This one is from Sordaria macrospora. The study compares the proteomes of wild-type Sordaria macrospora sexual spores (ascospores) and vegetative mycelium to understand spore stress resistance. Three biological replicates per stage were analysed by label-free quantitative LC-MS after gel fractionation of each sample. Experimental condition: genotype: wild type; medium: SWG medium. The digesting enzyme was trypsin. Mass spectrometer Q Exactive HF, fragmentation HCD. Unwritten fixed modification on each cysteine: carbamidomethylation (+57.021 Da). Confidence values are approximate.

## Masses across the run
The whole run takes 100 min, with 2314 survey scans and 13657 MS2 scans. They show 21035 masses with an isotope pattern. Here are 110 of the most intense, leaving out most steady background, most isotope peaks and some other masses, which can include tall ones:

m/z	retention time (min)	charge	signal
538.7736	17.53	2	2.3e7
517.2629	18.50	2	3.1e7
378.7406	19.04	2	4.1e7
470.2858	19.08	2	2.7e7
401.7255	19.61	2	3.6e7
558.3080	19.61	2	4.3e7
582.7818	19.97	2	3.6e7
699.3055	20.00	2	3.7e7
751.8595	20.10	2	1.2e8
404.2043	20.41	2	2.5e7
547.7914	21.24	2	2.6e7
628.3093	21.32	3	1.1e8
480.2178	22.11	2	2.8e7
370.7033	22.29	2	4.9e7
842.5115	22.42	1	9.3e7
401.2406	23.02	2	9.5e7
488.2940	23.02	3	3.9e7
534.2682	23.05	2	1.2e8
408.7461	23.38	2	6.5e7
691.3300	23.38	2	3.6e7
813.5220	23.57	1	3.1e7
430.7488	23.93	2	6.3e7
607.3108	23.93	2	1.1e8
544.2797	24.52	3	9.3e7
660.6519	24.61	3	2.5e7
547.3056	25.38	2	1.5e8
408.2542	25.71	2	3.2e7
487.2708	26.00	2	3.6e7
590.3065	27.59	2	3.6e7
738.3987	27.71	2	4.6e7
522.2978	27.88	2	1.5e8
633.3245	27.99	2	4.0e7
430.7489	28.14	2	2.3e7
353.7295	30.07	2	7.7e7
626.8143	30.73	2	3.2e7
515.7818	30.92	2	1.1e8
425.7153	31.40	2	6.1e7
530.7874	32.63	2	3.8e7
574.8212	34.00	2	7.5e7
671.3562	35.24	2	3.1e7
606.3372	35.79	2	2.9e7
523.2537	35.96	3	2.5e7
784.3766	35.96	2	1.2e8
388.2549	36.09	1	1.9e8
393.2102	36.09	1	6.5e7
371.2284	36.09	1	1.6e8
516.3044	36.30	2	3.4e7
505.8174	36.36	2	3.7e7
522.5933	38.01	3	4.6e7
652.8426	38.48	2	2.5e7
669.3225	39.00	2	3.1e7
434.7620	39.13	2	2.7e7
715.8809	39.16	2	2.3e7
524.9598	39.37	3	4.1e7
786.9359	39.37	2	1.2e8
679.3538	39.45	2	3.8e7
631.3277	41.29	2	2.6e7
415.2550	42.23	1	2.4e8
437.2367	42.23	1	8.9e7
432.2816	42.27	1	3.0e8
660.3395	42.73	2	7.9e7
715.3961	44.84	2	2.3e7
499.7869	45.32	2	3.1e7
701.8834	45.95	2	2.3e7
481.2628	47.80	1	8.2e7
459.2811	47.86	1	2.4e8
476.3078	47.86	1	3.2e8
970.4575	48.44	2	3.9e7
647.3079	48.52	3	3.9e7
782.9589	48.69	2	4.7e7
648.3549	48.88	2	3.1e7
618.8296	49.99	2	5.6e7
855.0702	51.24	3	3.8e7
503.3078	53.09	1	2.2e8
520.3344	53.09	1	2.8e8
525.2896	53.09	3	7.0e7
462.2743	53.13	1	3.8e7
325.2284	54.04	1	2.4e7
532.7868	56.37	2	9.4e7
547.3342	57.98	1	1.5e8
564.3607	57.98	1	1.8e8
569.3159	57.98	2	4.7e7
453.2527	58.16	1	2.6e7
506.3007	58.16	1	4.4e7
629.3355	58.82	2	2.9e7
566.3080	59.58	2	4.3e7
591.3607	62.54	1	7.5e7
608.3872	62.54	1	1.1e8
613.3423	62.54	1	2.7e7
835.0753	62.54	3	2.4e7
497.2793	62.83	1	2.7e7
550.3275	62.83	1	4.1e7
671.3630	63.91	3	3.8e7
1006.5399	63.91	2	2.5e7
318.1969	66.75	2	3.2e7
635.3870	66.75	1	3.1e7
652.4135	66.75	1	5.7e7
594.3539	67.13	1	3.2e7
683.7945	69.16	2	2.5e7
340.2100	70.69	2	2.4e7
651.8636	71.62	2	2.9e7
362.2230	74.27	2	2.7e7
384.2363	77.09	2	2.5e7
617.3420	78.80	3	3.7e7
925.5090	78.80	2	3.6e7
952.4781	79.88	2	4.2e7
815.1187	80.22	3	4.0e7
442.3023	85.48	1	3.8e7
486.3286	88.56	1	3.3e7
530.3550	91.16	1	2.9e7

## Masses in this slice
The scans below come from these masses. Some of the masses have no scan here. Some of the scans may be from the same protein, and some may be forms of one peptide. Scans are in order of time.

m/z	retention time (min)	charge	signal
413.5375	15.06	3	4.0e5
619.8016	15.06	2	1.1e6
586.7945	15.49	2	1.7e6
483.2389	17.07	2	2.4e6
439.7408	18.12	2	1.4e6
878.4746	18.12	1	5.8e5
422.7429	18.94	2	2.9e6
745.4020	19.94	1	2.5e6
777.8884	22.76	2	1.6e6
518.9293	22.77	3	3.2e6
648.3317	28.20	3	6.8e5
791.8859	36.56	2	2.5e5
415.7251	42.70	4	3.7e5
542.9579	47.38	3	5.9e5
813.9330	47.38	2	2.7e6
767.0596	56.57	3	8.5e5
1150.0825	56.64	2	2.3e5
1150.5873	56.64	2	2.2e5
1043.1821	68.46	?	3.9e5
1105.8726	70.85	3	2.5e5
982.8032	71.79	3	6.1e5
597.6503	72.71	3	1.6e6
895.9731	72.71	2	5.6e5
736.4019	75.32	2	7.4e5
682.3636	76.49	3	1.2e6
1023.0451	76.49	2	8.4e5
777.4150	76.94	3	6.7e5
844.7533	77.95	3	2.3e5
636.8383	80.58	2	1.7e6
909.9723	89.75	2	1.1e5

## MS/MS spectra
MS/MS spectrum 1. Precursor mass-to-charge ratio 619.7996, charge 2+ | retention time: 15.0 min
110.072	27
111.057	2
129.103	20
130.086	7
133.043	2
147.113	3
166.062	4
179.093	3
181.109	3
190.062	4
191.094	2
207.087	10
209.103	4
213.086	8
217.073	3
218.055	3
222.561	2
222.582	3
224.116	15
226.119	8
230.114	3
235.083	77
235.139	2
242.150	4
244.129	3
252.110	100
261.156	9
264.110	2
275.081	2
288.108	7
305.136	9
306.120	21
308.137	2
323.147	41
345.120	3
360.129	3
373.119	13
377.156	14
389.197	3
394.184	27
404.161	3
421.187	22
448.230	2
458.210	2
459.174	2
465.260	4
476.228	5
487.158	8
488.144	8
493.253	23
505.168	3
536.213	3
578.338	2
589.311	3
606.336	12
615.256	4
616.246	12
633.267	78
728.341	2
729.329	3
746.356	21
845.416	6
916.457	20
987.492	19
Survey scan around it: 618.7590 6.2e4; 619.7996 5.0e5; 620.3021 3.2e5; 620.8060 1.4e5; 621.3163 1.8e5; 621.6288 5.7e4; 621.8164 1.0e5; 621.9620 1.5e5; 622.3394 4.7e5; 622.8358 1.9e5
Peak annotations:
110.07: Imm-H
129.10: y1-H2O
130.09: y1-NH3
133.04: Imm-C(cam)
147.11: y1
181.11: internal-HA-CO
209.10: internal-HA
213.09: internal-PD
224.12: a2
235.08: b2-NH3
242.15: internal-AAV
244.13: y2-NH3
252.11: b2
261.16: y2
275.08: internal-CN
305.14: b3-H2O
306.12: b3-NH3
323.15: b3
373.12: internal-PDC
377.16: b4-NH3
394.18: b4
404.16: y3-NH3
421.19: y3
465.26: a5
476.23: b5-NH3
487.16: internal-PDCN
493.25: b5
536.21: y4
578.34: a6
589.31: b6-NH3
606.34: b6
615.26: y5-H2O
616.25: y5-NH3
633.27: y5
728.34: y6-H2O
729.33: y6-NH3
746.36: y6
845.42: y7
916.46: y8
987.49: y9
Candidate: NHAAVLPDCNK, confident

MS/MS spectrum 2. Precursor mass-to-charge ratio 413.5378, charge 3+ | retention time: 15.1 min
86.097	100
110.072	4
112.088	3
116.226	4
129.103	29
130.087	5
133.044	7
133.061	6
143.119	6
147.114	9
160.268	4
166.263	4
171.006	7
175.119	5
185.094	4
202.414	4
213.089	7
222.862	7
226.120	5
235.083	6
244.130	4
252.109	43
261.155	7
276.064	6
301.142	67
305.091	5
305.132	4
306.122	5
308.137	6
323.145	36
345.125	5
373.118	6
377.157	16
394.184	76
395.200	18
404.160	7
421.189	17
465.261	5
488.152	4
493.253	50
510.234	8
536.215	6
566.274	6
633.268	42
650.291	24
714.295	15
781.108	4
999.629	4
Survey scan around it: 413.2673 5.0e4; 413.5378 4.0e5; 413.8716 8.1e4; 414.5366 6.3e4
The same neutral mass as scan 1, in a different charge state and at about the same time. The peaks in common include scan 1's b3, b4, b5, y1, y2, y3, y4 and y5.
Peak annotations:
86.10: Imm-L/I
110.07: Imm-H
129.10: y1-H2O
130.09: y1-NH3
133.04: Imm-C(cam)
147.11: y1
185.09: internal-PD-CO
213.09: internal-PD
235.08: b2-NH3
244.13: y2-NH3
252.11: b2
261.16: y2
276.06: internal-DC
305.13: b3-H2O
306.12: b3-NH3
323.15: b3
373.12: internal-PDC
377.16: b4-NH3
394.18: b4
404.16: y3-NH3
421.19: y3
493.25: b5
536.22: y4
633.27: y5
Candidate: NHAAVLPDCNK, confident

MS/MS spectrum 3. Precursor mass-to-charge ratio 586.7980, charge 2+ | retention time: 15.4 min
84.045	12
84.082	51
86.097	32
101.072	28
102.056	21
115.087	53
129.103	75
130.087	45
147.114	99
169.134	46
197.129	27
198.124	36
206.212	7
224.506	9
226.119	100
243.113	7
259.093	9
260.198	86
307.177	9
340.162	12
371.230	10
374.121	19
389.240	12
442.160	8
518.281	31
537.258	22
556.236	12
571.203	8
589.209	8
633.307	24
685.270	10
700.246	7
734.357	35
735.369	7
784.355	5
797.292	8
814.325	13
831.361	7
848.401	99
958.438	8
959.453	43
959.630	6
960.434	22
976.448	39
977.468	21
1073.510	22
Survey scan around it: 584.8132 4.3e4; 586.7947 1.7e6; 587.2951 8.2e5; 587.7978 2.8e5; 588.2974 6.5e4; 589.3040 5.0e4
Peak annotations:
84.05: Imm-E-H2O
84.08: Imm-K-NH3
86.10: Imm-L/I
101.07: Imm-Q
102.06: Imm-E
129.10: y1-H2O
130.09: y1-NH3
147.11: y1
169.13: a2
197.13: b2
198.12: internal-PQ-CO
226.12: internal-PQ
259.09: internal-EE
260.20: y2
307.18: b3-H2O
340.16: internal-PQN
371.23: y3-H2O
374.12: internal-DEE
389.24: y3
518.28: y4
537.26: y9²⁺
556.24: internal-PQNTD
633.31: y5
734.36: y6
784.36: b7
848.40: y7
958.44: y8-H2O
976.45: y8
1073.51: y9
Candidate: VPQNTDEELK, confident

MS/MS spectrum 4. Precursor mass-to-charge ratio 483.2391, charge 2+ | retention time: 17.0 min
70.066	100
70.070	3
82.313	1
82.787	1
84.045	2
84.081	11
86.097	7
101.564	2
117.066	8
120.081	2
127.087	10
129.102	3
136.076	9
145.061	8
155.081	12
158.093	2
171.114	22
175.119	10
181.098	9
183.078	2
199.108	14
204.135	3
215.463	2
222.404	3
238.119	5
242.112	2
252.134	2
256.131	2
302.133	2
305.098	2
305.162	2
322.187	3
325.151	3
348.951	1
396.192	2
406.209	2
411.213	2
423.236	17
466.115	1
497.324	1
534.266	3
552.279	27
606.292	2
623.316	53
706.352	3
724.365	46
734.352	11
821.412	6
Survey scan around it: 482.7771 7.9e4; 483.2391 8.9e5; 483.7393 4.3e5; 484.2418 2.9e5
Peak annotations:
70.07: Imm-P
84.05: Imm-E-H2O
117.07: a2
120.08: Imm-F
127.09: internal-GP-CO
145.06: b2
155.08: internal-GP
158.09: y1-NH3
171.11: internal-PT-CO
175.12: y1
181.10: internal-PT-H2O
199.11: internal-PT
238.12: internal-GPT-H2O
242.11: b3
256.13: internal-GPT
302.13: internal-TAE
305.16: y2-NH3
322.19: y2
325.15: b4-H2O
396.19: b5-H2O
406.21: y3-NH3
411.21: y7²⁺
423.24: y3
534.27: y4-H2O
552.28: y4
606.29: y5-NH3
623.32: y5
706.35: y6-H2O
724.37: y6
821.41: y7
Candidate: SGPTAETFR, confident

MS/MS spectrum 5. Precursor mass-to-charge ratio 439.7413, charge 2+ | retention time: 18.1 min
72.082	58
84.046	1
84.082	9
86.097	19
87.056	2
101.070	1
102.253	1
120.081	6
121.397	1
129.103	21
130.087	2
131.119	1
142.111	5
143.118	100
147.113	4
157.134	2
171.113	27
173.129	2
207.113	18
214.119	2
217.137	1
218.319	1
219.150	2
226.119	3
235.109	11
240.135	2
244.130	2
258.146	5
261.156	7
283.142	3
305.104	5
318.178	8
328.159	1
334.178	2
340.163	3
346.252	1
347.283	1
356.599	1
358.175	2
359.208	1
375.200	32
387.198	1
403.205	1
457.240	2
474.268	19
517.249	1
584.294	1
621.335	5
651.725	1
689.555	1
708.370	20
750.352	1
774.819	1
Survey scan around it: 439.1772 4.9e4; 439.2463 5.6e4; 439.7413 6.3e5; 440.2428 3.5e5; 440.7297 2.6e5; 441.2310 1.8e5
Peak annotations:
72.08: Imm-V
84.08: Imm-K-NH3
87.06: Imm-N
120.08: Imm-F
129.10: y1-H2O
130.09: y1-NH3
143.12: a2
147.11: y1
171.11: b2
207.11: internal-SF-CO
214.12: internal-VGG
235.11: internal-SF
240.14: b3-H2O
244.13: y2-NH3
258.15: b3
261.16: y2
318.18: y3
334.18: internal-VSF
358.18: y4-NH3
375.20: y4
457.24: y5-NH3
474.27: y5
621.34: y6
708.37: y7
Candidate: AVSFVGGNK, confident

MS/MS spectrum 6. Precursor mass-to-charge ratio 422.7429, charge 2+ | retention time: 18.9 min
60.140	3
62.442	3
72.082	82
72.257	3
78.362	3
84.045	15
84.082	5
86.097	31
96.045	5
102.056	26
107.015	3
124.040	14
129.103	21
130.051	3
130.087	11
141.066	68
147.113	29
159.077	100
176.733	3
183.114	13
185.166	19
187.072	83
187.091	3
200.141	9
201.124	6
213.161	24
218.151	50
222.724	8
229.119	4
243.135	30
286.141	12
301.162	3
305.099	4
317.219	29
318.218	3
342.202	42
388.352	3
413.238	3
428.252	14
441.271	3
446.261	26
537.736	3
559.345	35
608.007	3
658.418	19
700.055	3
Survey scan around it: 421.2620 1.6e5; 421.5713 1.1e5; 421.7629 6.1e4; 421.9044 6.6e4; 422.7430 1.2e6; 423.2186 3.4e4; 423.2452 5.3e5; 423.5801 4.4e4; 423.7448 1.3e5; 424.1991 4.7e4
Peak annotations:
72.08: Imm-V
84.05: Imm-E-H2O
84.08: Imm-K-NH3
86.10: Imm-L/I
102.06: Imm-E
129.10: y1-H2O
130.09: y1-NH3
147.11: y1
159.08: a2
185.17: internal-VL-CO
187.07: b2
200.14: y2-H2O
201.12: y2-NH3
213.16: internal-VL
218.15: y2
229.12: internal-EV
243.14: internal-LE
286.14: b3
317.22: y3
342.20: internal-EVL
413.24: internal-LEVA
428.25: y4-H2O
441.27: internal-VLEV
446.26: y4
559.35: y5
658.42: y6
Candidate: GEVLEVAK, confident

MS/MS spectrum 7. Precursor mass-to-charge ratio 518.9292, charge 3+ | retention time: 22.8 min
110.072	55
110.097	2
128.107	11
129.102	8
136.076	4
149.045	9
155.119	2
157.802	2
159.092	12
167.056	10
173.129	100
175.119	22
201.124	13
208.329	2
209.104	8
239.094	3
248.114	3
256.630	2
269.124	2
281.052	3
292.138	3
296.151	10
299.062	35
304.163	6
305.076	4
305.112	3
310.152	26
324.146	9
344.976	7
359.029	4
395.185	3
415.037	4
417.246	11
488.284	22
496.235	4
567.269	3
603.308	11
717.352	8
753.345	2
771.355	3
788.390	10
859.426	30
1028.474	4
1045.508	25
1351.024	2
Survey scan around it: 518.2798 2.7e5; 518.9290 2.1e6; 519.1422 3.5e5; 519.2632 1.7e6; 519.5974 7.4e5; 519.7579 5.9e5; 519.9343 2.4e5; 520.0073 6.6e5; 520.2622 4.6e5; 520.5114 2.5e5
Peak annotations:
110.07: Imm-H
159.09: Imm-W
173.13: a2
175.12: y1
201.12: b2
209.10: internal-AH
292.14: internal-TAH-H2O
296.15: internal-HW-CO
304.16: y2
310.15: internal-TAH
324.15: internal-HW
395.19: internal-AHW
417.25: y3
488.28: y4
496.24: internal-TAHW
603.31: y5
717.35: y6
771.36: y7-NH3
788.39: y7
859.43: y8
1028.47: y9-NH3
1045.51: y9
Candidate: TVTAHWAANDAIER, confident

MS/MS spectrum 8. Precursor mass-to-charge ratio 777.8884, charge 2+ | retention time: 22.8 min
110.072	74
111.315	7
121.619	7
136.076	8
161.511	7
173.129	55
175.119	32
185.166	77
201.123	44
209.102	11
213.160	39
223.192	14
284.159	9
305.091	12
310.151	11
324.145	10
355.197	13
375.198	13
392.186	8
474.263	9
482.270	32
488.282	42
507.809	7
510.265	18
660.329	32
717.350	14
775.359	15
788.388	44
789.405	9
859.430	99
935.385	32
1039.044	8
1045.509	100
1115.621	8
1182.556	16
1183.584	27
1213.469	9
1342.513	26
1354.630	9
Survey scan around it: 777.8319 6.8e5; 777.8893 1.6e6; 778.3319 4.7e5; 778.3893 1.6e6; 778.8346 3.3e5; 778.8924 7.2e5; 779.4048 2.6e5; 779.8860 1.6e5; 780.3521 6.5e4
Same neutral mass as scan 7, at another charge and at about the same time. Recurring here: scan 7's b2, y1, y4, y6, y7, y8 and y9.
Peak annotations:
110.07: Imm-H
173.13: a2
175.12: y1
201.12: b2
209.10: internal-AH
284.16: b3-H2O
310.15: internal-TAH
324.15: internal-HW
355.20: b4-H2O
482.27: a5
488.28: y4
510.27: b5
717.35: y6
788.39: y7
859.43: y8
1045.51: y9
1182.56: y10
1354.63: y12
Candidate: TVTAHWAANDAIER, confident

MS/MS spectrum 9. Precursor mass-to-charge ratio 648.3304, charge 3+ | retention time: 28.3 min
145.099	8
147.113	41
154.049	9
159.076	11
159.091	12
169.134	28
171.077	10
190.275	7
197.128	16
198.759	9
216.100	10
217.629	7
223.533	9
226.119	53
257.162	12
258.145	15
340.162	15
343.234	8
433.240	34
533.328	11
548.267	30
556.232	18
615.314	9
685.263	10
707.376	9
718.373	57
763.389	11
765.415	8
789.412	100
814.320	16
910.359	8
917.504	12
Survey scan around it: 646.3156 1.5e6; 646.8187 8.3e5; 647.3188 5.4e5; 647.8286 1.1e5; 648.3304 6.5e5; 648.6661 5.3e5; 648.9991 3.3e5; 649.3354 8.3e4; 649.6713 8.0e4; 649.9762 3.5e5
Peak annotations:
147.11: y1
159.08: internal-SA
169.13: a2
197.13: b2
216.10: internal-NT
226.12: internal-PQ
257.16: y2-H2O
258.15: y2-NH3
340.16: internal-PQN
433.24: y4
548.27: y5
556.23: internal-PQNTD
718.37: y7
789.41: y8
917.50: y9
Candidate: VPQNTDEELKAAVDSAQK, probable

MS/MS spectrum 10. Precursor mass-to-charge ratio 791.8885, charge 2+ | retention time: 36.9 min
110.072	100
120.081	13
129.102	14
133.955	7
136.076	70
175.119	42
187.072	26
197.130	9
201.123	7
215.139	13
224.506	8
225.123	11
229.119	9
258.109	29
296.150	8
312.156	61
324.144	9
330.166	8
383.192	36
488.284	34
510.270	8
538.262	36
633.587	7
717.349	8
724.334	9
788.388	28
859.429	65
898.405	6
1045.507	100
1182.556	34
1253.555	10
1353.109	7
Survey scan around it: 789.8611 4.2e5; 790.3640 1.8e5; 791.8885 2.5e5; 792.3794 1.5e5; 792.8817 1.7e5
Compared with scan 7, this peptide measures about 28.00 Da heavier. The peaks in common include scan 7's y1, y4, y6, y7, y8 and y9. Moved by the same mass: that scan's b2 to 229.12.
Peak annotations:
110.07: Imm-H
175.12: y1
187.07: internal-DA
201.12: a2
229.12: b2
296.15: internal-HW-CO
312.16: b3-H2O
324.14: internal-HW
330.17: b3
383.19: b4-H2O
488.28: y4
510.27: a5
538.26: b5
717.35: y6
724.33: b6
788.39: y7
859.43: y8
1045.51: y9
1182.56: y10
Candidate: [+27.9949]-TVTAHWAANDAIER, probable

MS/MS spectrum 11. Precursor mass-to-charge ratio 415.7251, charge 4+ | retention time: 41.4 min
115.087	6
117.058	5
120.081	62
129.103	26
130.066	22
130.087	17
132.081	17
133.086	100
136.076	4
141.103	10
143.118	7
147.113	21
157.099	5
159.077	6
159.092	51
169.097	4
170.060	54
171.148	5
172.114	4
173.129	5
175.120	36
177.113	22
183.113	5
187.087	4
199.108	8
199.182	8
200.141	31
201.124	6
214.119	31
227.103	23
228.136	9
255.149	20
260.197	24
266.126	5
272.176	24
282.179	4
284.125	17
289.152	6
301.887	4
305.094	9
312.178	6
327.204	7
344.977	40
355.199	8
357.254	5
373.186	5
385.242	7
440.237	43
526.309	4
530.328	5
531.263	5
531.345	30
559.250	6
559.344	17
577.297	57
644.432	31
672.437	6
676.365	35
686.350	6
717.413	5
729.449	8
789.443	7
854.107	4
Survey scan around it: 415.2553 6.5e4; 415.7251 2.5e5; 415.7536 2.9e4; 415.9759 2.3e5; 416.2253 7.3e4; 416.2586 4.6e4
Peak annotations:
120.08: Imm-F
175.12: y1
266.13: internal-HGA
284.13: internal-PEG
289.15: y5²⁺
312.18: y2
327.20: internal-VNI
373.19: b4
440.24: y4
559.25: b6
577.30: y5
676.37: y6
789.44: y7
Candidate: AGFPEGVVNIVHGAHR, confident

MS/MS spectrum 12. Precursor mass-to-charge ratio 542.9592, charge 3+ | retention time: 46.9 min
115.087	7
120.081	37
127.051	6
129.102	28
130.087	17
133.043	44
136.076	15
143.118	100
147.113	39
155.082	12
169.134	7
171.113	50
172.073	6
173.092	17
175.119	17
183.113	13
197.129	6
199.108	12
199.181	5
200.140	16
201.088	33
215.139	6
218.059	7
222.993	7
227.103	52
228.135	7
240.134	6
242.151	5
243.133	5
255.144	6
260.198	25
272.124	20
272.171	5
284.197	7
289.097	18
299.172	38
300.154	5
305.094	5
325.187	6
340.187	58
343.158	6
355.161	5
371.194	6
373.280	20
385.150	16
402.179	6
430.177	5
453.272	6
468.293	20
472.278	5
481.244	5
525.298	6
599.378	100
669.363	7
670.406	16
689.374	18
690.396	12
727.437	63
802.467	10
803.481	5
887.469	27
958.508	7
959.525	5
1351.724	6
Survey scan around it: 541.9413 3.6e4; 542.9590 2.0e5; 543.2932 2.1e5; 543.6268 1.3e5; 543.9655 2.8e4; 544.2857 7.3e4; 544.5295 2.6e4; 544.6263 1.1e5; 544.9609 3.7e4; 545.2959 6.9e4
Peak annotations:
129.10: y1-H2O
130.09: y1-NH3
133.04: Imm-C(cam)
143.12: a2
147.11: y1
171.11: b2
173.09: internal-AE-CO
199.11: internal-PE-CO
200.14: internal-QV-CO
201.09: internal-AE
215.14: internal-EL-CO
218.06: internal-CG
227.10: internal-PE
228.14: internal-QV
242.15: internal-LQ
243.13: internal-EL
260.20: y2
272.12: internal-AEA
289.10: internal-ACG
299.17: b3
300.15: internal-VAE
340.19: internal-PEL
355.16: internal-GAPE
371.19: internal-VAEA
373.28: y3
453.27: internal-PELL
599.38: y5
669.36: b7
727.44: y7
887.47: y8
958.51: y9
Candidate: GLQVAEAACGAPELLK, confident

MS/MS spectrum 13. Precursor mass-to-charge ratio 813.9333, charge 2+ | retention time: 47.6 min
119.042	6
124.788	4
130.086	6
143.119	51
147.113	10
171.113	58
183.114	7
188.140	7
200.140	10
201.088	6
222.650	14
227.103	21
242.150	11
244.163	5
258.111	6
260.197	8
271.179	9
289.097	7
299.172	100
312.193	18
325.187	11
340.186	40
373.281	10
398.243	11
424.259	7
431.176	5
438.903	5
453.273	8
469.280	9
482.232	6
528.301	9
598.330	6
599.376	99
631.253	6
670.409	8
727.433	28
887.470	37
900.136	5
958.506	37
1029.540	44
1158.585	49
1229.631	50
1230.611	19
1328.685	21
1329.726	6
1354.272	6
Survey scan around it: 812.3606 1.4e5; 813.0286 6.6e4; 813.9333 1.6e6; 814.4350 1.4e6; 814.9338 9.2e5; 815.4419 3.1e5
The same neutral mass as scan 12, at another charge. The peaks in common include that scan's b3, y1, y2, y3, y5, y7, y8 and y9.
Peak annotations:
130.09: y1-NH3
143.12: a2
147.11: y1
171.11: b2
201.09: internal-AE
227.10: internal-PE
242.15: internal-LQ
260.20: y2
271.18: a3
289.10: internal-ACG
299.17: b3
340.19: internal-PEL
373.28: y3
398.24: b4
453.27: internal-PELL
469.28: b5
598.33: b6
599.38: y5
670.41: y6
727.43: y7
887.47: y8
958.51: y9
1029.54: y10
1158.59: y11
1229.63: y12
1328.69: y13
Candidate: GLQVAEAACGAPELLK, confident

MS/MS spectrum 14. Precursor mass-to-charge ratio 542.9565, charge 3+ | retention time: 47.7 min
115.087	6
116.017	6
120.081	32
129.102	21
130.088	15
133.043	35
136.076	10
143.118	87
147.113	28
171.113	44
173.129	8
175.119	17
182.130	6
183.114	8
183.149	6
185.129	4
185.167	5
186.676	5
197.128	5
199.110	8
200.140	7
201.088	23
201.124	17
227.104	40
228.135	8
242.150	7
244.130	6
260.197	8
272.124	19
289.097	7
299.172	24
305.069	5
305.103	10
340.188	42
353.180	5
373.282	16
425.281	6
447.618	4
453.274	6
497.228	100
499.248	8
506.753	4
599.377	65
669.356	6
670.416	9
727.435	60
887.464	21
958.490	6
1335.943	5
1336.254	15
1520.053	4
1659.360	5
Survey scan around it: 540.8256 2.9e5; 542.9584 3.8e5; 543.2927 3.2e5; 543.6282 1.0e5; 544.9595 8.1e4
Same neutral mass as scan 13, at another charge and at about the same time. The peaks in common include scan 13's b3, y1, y2, y3, y5, y6, y7 and y8.
Peak annotations:
129.10: y1-H2O
130.09: y1-NH3
133.04: Imm-C(cam)
143.12: a2
147.11: y1
171.11: b2
199.11: internal-PE-CO
200.14: internal-QV-CO
201.09: internal-AE
227.10: internal-PE
228.14: internal-QV
242.15: internal-LQ
260.20: y2
272.12: internal-AEA
289.10: internal-ACG
299.17: b3
340.19: internal-PEL
373.28: y3
453.27: internal-PELL
599.38: y5
669.36: b7
670.42: y6
727.44: y7
887.46: y8
Candidate: GLQVAEAACGAPELLK, confident

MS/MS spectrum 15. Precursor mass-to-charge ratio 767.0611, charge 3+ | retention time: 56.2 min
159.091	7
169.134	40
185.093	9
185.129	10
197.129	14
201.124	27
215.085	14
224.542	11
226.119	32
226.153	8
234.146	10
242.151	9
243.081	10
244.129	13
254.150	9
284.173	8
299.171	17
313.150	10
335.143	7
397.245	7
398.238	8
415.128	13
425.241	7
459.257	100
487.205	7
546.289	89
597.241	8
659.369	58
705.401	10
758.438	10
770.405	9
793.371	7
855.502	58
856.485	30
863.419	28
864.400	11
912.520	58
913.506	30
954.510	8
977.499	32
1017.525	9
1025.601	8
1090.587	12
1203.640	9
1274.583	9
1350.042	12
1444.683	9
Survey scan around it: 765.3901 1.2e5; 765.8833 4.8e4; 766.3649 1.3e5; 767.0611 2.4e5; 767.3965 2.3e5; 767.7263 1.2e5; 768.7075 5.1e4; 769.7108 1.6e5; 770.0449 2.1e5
Peak annotations:
169.13: internal-PV-CO
185.09: internal-SP
185.13: b2
197.13: internal-PV
201.12: internal-IS
226.12: internal-PQ
234.15: y2
254.15: internal-GPV
299.17: b3
313.15: internal-SPQ
397.25: internal-PVIS
398.24: b4
459.26: y4
546.29: y5
659.37: y6
758.44: y7
855.50: y8
912.52: y9
1025.60: y10
1274.58: b13
1444.68: b15
Candidate: ALNVNGGFEEGADLGPVISPQSK, confident

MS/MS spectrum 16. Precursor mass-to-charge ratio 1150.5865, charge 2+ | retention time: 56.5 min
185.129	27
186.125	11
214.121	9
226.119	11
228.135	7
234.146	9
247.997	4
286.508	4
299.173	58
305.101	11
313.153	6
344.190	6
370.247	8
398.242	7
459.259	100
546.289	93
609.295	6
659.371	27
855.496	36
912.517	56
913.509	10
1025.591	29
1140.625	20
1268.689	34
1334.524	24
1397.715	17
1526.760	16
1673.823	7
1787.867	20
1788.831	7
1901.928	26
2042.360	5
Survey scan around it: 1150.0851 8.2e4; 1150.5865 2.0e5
Peak annotations:
185.13: b2
186.13: internal-NV-CO
214.12: internal-NV
226.12: internal-PQ
228.14: internal-LN
234.15: y2
299.17: b3
313.15: internal-SPQ
344.19: y3-H2O
370.25: a4
398.24: b4
459.26: y4
546.29: y5
609.30: b7-NH3
659.37: y6
855.50: y8
912.52: y9
1025.59: y10
1140.63: y11
1268.69: y13
1397.72: y14
1526.76: y15
1673.82: y16
1787.87: y18
1901.93: y19
Candidate: ALNVNGGFEEGADLGPVISPQSK picked at isotope +1, confident

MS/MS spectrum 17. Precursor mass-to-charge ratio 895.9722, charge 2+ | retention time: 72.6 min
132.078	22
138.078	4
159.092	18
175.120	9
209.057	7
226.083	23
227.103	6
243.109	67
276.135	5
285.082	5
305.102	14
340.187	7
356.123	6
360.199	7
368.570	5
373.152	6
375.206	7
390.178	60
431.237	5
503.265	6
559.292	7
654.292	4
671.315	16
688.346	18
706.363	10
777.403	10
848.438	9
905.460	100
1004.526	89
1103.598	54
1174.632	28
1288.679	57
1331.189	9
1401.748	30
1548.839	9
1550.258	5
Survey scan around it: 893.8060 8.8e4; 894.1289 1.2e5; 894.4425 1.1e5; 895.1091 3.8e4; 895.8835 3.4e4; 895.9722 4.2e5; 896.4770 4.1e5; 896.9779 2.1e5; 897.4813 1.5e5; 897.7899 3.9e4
Peak annotations:
175.12: y1
226.08: b2-NH3
243.11: b2
276.14: internal-QF
360.20: y3
373.15: b3-NH3
375.21: internal-FLN
390.18: b3
431.24: y4
503.27: b4
559.29: y6
671.32: b6-NH3
688.35: b6
706.36: y7
777.40: y8
848.44: y9
905.46: y10
1004.53: y11
1103.60: y12
1174.63: y13
1288.68: y14
1401.75: y15
1548.84: y16
Candidate: NQFLNAVVGAAFGAAGQR, confident

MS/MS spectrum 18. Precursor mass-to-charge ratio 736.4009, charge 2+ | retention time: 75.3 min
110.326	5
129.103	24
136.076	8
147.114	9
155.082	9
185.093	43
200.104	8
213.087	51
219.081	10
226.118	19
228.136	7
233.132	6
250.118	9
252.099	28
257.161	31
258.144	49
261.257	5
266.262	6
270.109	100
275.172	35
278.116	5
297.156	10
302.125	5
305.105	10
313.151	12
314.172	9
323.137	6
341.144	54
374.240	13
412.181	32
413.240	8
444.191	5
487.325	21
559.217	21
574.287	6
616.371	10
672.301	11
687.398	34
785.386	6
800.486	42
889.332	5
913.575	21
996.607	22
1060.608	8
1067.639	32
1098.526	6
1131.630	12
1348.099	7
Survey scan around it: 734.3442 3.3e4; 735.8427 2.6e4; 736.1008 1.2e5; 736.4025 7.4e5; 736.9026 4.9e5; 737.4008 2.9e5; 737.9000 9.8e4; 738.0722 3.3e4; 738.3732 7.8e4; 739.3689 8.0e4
Peak annotations:
129.10: y1-H2O
147.11: y1
155.08: internal-PG
185.09: a2
200.10: internal-GAA
213.09: b2
219.08: internal-AM[+15.9949]
226.12: internal-PGA
228.14: internal-VQ
252.10: b3-H2O
257.16: y2-H2O
258.14: y2-NH3
270.11: b3
275.17: y2
297.16: internal-PGAA
313.15: a4
314.17: internal-LAE
323.14: b4-H2O
341.14: b4
374.24: y3
412.18: b5
413.24: internal-AELV
444.19: internal-PGAAM[+15.9949]
487.33: y4
559.22: b6
616.37: y5
672.30: b7
687.40: y6
785.39: b8
800.49: y7
913.58: y8
996.61: y9-CH4SO
1060.61: y9
1131.63: y10
Candidate: DPGAAM[+15.9949]ILAELVQK, confident

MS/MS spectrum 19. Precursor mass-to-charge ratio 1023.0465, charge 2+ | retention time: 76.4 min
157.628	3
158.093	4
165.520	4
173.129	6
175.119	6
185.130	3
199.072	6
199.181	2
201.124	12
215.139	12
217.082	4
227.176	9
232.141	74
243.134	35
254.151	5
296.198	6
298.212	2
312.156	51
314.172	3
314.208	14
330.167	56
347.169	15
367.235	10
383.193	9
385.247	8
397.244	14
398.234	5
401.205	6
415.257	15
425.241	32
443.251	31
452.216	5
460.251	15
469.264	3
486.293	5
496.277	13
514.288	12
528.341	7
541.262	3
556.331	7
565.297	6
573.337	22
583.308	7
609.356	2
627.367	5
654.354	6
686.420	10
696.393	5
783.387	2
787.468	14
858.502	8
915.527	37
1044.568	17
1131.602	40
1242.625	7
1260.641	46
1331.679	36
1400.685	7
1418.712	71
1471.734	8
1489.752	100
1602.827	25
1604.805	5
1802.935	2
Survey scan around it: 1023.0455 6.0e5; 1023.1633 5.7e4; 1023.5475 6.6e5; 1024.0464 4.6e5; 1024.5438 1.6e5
Peak annotations:
158.09: y1-NH3
173.13: internal-SL-CO
175.12: y1
185.13: internal-IA
199.07: internal-ES-H2O
199.18: internal-LI-CO
201.12: internal-SL
215.14: a2
217.08: internal-ES
227.18: internal-LI
232.14: y2
243.13: b2
296.20: internal-SLI-H2O
298.21: internal-LIA
312.16: b3-H2O
314.21: internal-SLI
330.17: b3
347.17: y3
385.25: internal-SLIA
415.26: a4
425.24: b4-H2O
443.25: b4
460.25: y4
528.34: a5
556.33: b5
573.34: y5
609.36: b6-H2O
627.37: b6
686.42: y6
696.39: b7-H2O
787.47: y7
858.50: y8
915.53: y9
1044.57: y10
1131.60: y11
1242.63: y12-H2O
1260.64: y12
1331.68: y13
1418.71: y14
1471.73: y15-H2O
1489.75: y15
1602.83: y16
1802.94: y18
Candidate: IESLIASAESEGATILLDGR, confident

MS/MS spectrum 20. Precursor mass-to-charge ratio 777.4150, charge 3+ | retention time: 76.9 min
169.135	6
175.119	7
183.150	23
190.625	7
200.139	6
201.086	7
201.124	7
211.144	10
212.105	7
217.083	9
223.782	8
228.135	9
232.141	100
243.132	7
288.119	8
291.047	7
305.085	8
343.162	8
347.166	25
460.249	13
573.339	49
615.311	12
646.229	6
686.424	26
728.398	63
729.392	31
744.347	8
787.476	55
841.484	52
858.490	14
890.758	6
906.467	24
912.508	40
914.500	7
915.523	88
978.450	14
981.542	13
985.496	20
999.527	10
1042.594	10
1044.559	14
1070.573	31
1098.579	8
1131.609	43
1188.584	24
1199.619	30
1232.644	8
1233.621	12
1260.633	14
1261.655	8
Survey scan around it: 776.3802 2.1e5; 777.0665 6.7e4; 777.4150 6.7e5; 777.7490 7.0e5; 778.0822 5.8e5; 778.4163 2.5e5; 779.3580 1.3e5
Compared with scan 19, the neutral mass is about 285.14 Da heavier. The peaks in common include scan 19's y5, y6, y7, y8, y9, y10, y11 and y12. Shifted by that mass: scan 19's b3 to 615.31 (b5 here), b4 to 728.40 (b6 here), b5 to 841.48 (b7 here), b6 to 912.51 (b8 here).
Peak annotations:
175.12: y1
201.09: internal-AE
201.12: internal-SL
217.08: internal-ES
232.14: y2
243.13: internal-IE
288.12: internal-SAE
347.17: y3
460.25: y4
573.34: y5
615.31: b5
686.42: y6
728.40: b6
787.48: y7
841.48: b7
858.49: y8
912.51: b8
915.52: y9
981.54: b9-H2O
1042.59: a10
1044.56: y10
1070.57: b10
1131.61: y11
1199.62: b11
1260.63: y12
Candidate: ERIESLIASAESEGATILLDGR, confident

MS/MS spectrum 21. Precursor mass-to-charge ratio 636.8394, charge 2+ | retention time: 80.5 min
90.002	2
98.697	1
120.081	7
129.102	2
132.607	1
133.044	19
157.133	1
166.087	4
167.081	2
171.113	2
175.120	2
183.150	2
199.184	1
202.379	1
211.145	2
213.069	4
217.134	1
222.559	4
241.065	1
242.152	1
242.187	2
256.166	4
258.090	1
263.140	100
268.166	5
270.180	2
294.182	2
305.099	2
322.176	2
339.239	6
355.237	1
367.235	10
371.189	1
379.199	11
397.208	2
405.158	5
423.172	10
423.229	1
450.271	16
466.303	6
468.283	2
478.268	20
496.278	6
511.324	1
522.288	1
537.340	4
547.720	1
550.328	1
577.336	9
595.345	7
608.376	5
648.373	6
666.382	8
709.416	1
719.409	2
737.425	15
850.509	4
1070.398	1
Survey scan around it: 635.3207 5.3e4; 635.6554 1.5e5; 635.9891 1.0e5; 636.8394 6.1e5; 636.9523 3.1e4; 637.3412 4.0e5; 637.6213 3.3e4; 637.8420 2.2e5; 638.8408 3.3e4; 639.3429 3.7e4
Peak annotations:
120.08: Imm-F
133.04: Imm-C(cam)
166.09: y1
171.11: internal-LG
183.15: internal-PL-CO
211.15: internal-PL
242.15: internal-VAA
256.17: internal-GVV
258.09: internal-CP
263.14: y2
268.17: internal-PLG
270.18: internal-LGV
322.18: b3-H2O
355.24: internal-VAAI
367.24: internal-PLGV
379.20: b4-H2O
397.21: b4
405.16: y3-H2O
423.17: y3
466.30: internal-PLGVV
468.28: a5
478.27: b5-H2O
496.28: b5
537.34: internal-PLGVVA
577.34: b6-H2O
595.35: b6
648.37: b7-H2O
666.38: b7
719.41: b8-H2O
737.43: b8
850.51: b9
Candidate: EPLGVVAAICPF, confident

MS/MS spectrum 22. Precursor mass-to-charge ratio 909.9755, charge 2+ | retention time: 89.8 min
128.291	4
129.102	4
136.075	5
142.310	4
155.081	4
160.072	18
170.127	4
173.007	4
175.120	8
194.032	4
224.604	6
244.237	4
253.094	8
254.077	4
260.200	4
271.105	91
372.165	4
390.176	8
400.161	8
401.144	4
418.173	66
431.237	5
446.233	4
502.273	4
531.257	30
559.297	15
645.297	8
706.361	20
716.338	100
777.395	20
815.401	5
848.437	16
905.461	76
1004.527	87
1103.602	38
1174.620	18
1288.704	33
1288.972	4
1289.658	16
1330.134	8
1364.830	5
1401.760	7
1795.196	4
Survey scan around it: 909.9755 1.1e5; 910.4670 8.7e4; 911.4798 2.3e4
Relative to scan 17, the neutral mass is about 28.01 Da heavier. The peaks in common include scan 17's y7, y8, y9, y10, y11, y12, y13 and y15. Moved by the same mass: that scan's b6 to 716.34.
Peak annotations:
175.12: y1
253.09: b2-H2O
254.08: b2-NH3
271.11: b2
390.18: a3
400.16: b3-H2O
401.14: b3-NH3
418.17: b3
431.24: y4
502.27: y5
531.26: b4
559.30: y6
645.30: b5
706.36: y7
716.34: b6
777.40: y8
815.40: b7
848.44: y9
905.46: y10
1004.53: y11
1103.60: y12
1174.62: y13
1401.76: y15
Candidate: [+27.9949]-NQFLNAVVGAAFGAAGQR, probable

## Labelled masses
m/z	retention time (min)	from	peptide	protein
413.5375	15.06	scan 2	NHAAVLPDCNK	methylmalonate-semialdehyde dehydrogenase (CoA acylating) (A0A8S8ZY10)
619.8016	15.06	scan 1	NHAAVLPDCNK	methylmalonate-semialdehyde dehydrogenase (CoA acylating) (A0A8S8ZY10)
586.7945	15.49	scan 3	VPQNTDEELK	methylmalonate-semialdehyde dehydrogenase (CoA acylating) (A0A8S8ZY10)
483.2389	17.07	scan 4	SGPTAETFR	methylmalonate-semialdehyde dehydrogenase (CoA acylating) (A0A8S8ZY10)
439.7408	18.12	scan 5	AVSFVGGNK	methylmalonate-semialdehyde dehydrogenase (CoA acylating) (A0A8S8ZY10)
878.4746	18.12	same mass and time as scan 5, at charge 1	AVSFVGGNK	methylmalonate-semialdehyde dehydrogenase (CoA acylating) (A0A8S8ZY10)
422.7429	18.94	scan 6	GEVLEVAK	methylmalonate-semialdehyde dehydrogenase (CoA acylating) (A0A8S8ZY10)
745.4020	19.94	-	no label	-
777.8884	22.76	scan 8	TVTAHWAANDAIER	methylmalonate-semialdehyde dehydrogenase (CoA acylating) (A0A8S8ZY10)
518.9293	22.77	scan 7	TVTAHWAANDAIER	methylmalonate-semialdehyde dehydrogenase (CoA acylating) (A0A8S8ZY10)
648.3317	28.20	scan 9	VPQNTDEELKAAVDSAQK	methylmalonate-semialdehyde dehydrogenase (CoA acylating) (A0A8S8ZY10)
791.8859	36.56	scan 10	[+27.9949]-TVTAHWAANDAIER	methylmalonate-semialdehyde dehydrogenase (CoA acylating) (A0A8S8ZY10)
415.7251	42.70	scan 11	AGFPEGVVNIVHGAHR	methylmalonate-semialdehyde dehydrogenase (CoA acylating) (A0A8S8ZY10)
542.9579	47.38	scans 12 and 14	GLQVAEAACGAPELLK	methylmalonate-semialdehyde dehydrogenase (CoA acylating) (A0A8S8ZY10)
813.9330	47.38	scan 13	GLQVAEAACGAPELLK	methylmalonate-semialdehyde dehydrogenase (CoA acylating) (A0A8S8ZY10)
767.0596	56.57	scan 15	ALNVNGGFEEGADLGPVISPQSK	methylmalonate-semialdehyde dehydrogenase (CoA acylating) (A0A8S8ZY10)
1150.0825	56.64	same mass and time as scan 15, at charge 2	ALNVNGGFEEGADLGPVISPQSK	methylmalonate-semialdehyde dehydrogenase (CoA acylating) (A0A8S8ZY10)
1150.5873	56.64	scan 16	ALNVNGGFEEGADLGPVISPQSK picked at isotope +1	methylmalonate-semialdehyde dehydrogenase (CoA acylating) (A0A8S8ZY10)
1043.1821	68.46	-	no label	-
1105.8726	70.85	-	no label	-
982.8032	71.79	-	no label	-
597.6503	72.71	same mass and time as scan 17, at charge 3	NQFLNAVVGAAFGAAGQR	methylmalonate-semialdehyde dehydrogenase (CoA acylating) (A0A8S8ZY10)
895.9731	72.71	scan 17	NQFLNAVVGAAFGAAGQR	methylmalonate-semialdehyde dehydrogenase (CoA acylating) (A0A8S8ZY10)
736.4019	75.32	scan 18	DPGAAM[+15.9949]ILAELVQK	methylmalonate-semialdehyde dehydrogenase (CoA acylating) (A0A8S8ZY10)
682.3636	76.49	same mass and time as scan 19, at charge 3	IESLIASAESEGATILLDGR	methylmalonate-semialdehyde dehydrogenase (CoA acylating) (A0A8S8ZY10)
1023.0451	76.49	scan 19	IESLIASAESEGATILLDGR	methylmalonate-semialdehyde dehydrogenase (CoA acylating) (A0A8S8ZY10)
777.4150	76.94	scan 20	ERIESLIASAESEGATILLDGR	methylmalonate-semialdehyde dehydrogenase (CoA acylating) (A0A8S8ZY10)
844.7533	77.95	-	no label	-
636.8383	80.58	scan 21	EPLGVVAAICPF	methylmalonate-semialdehyde dehydrogenase (CoA acylating) (A0A8S8ZY10)
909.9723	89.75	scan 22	[+27.9949]-NQFLNAVVGAAFGAAGQR	methylmalonate-semialdehyde dehydrogenase (CoA acylating) (A0A8S8ZY10)

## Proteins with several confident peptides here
- Scans 1, 2, 3, 4, 5, 6, 7, 8, 9, 10, 11, 12, 13, 14, 15, 16, 17, 18, 19, 20, 21 and 22: 15 peptides of methylmalonate-semialdehyde dehydrogenase (CoA acylating) (SMACR_04851, A0A8S8ZY10). These scans cover residues 122-139, 192-215, 224-235, 264-293, 306-314, 338-366, 392-436, 503-511 and 563-576 of its 586 residues.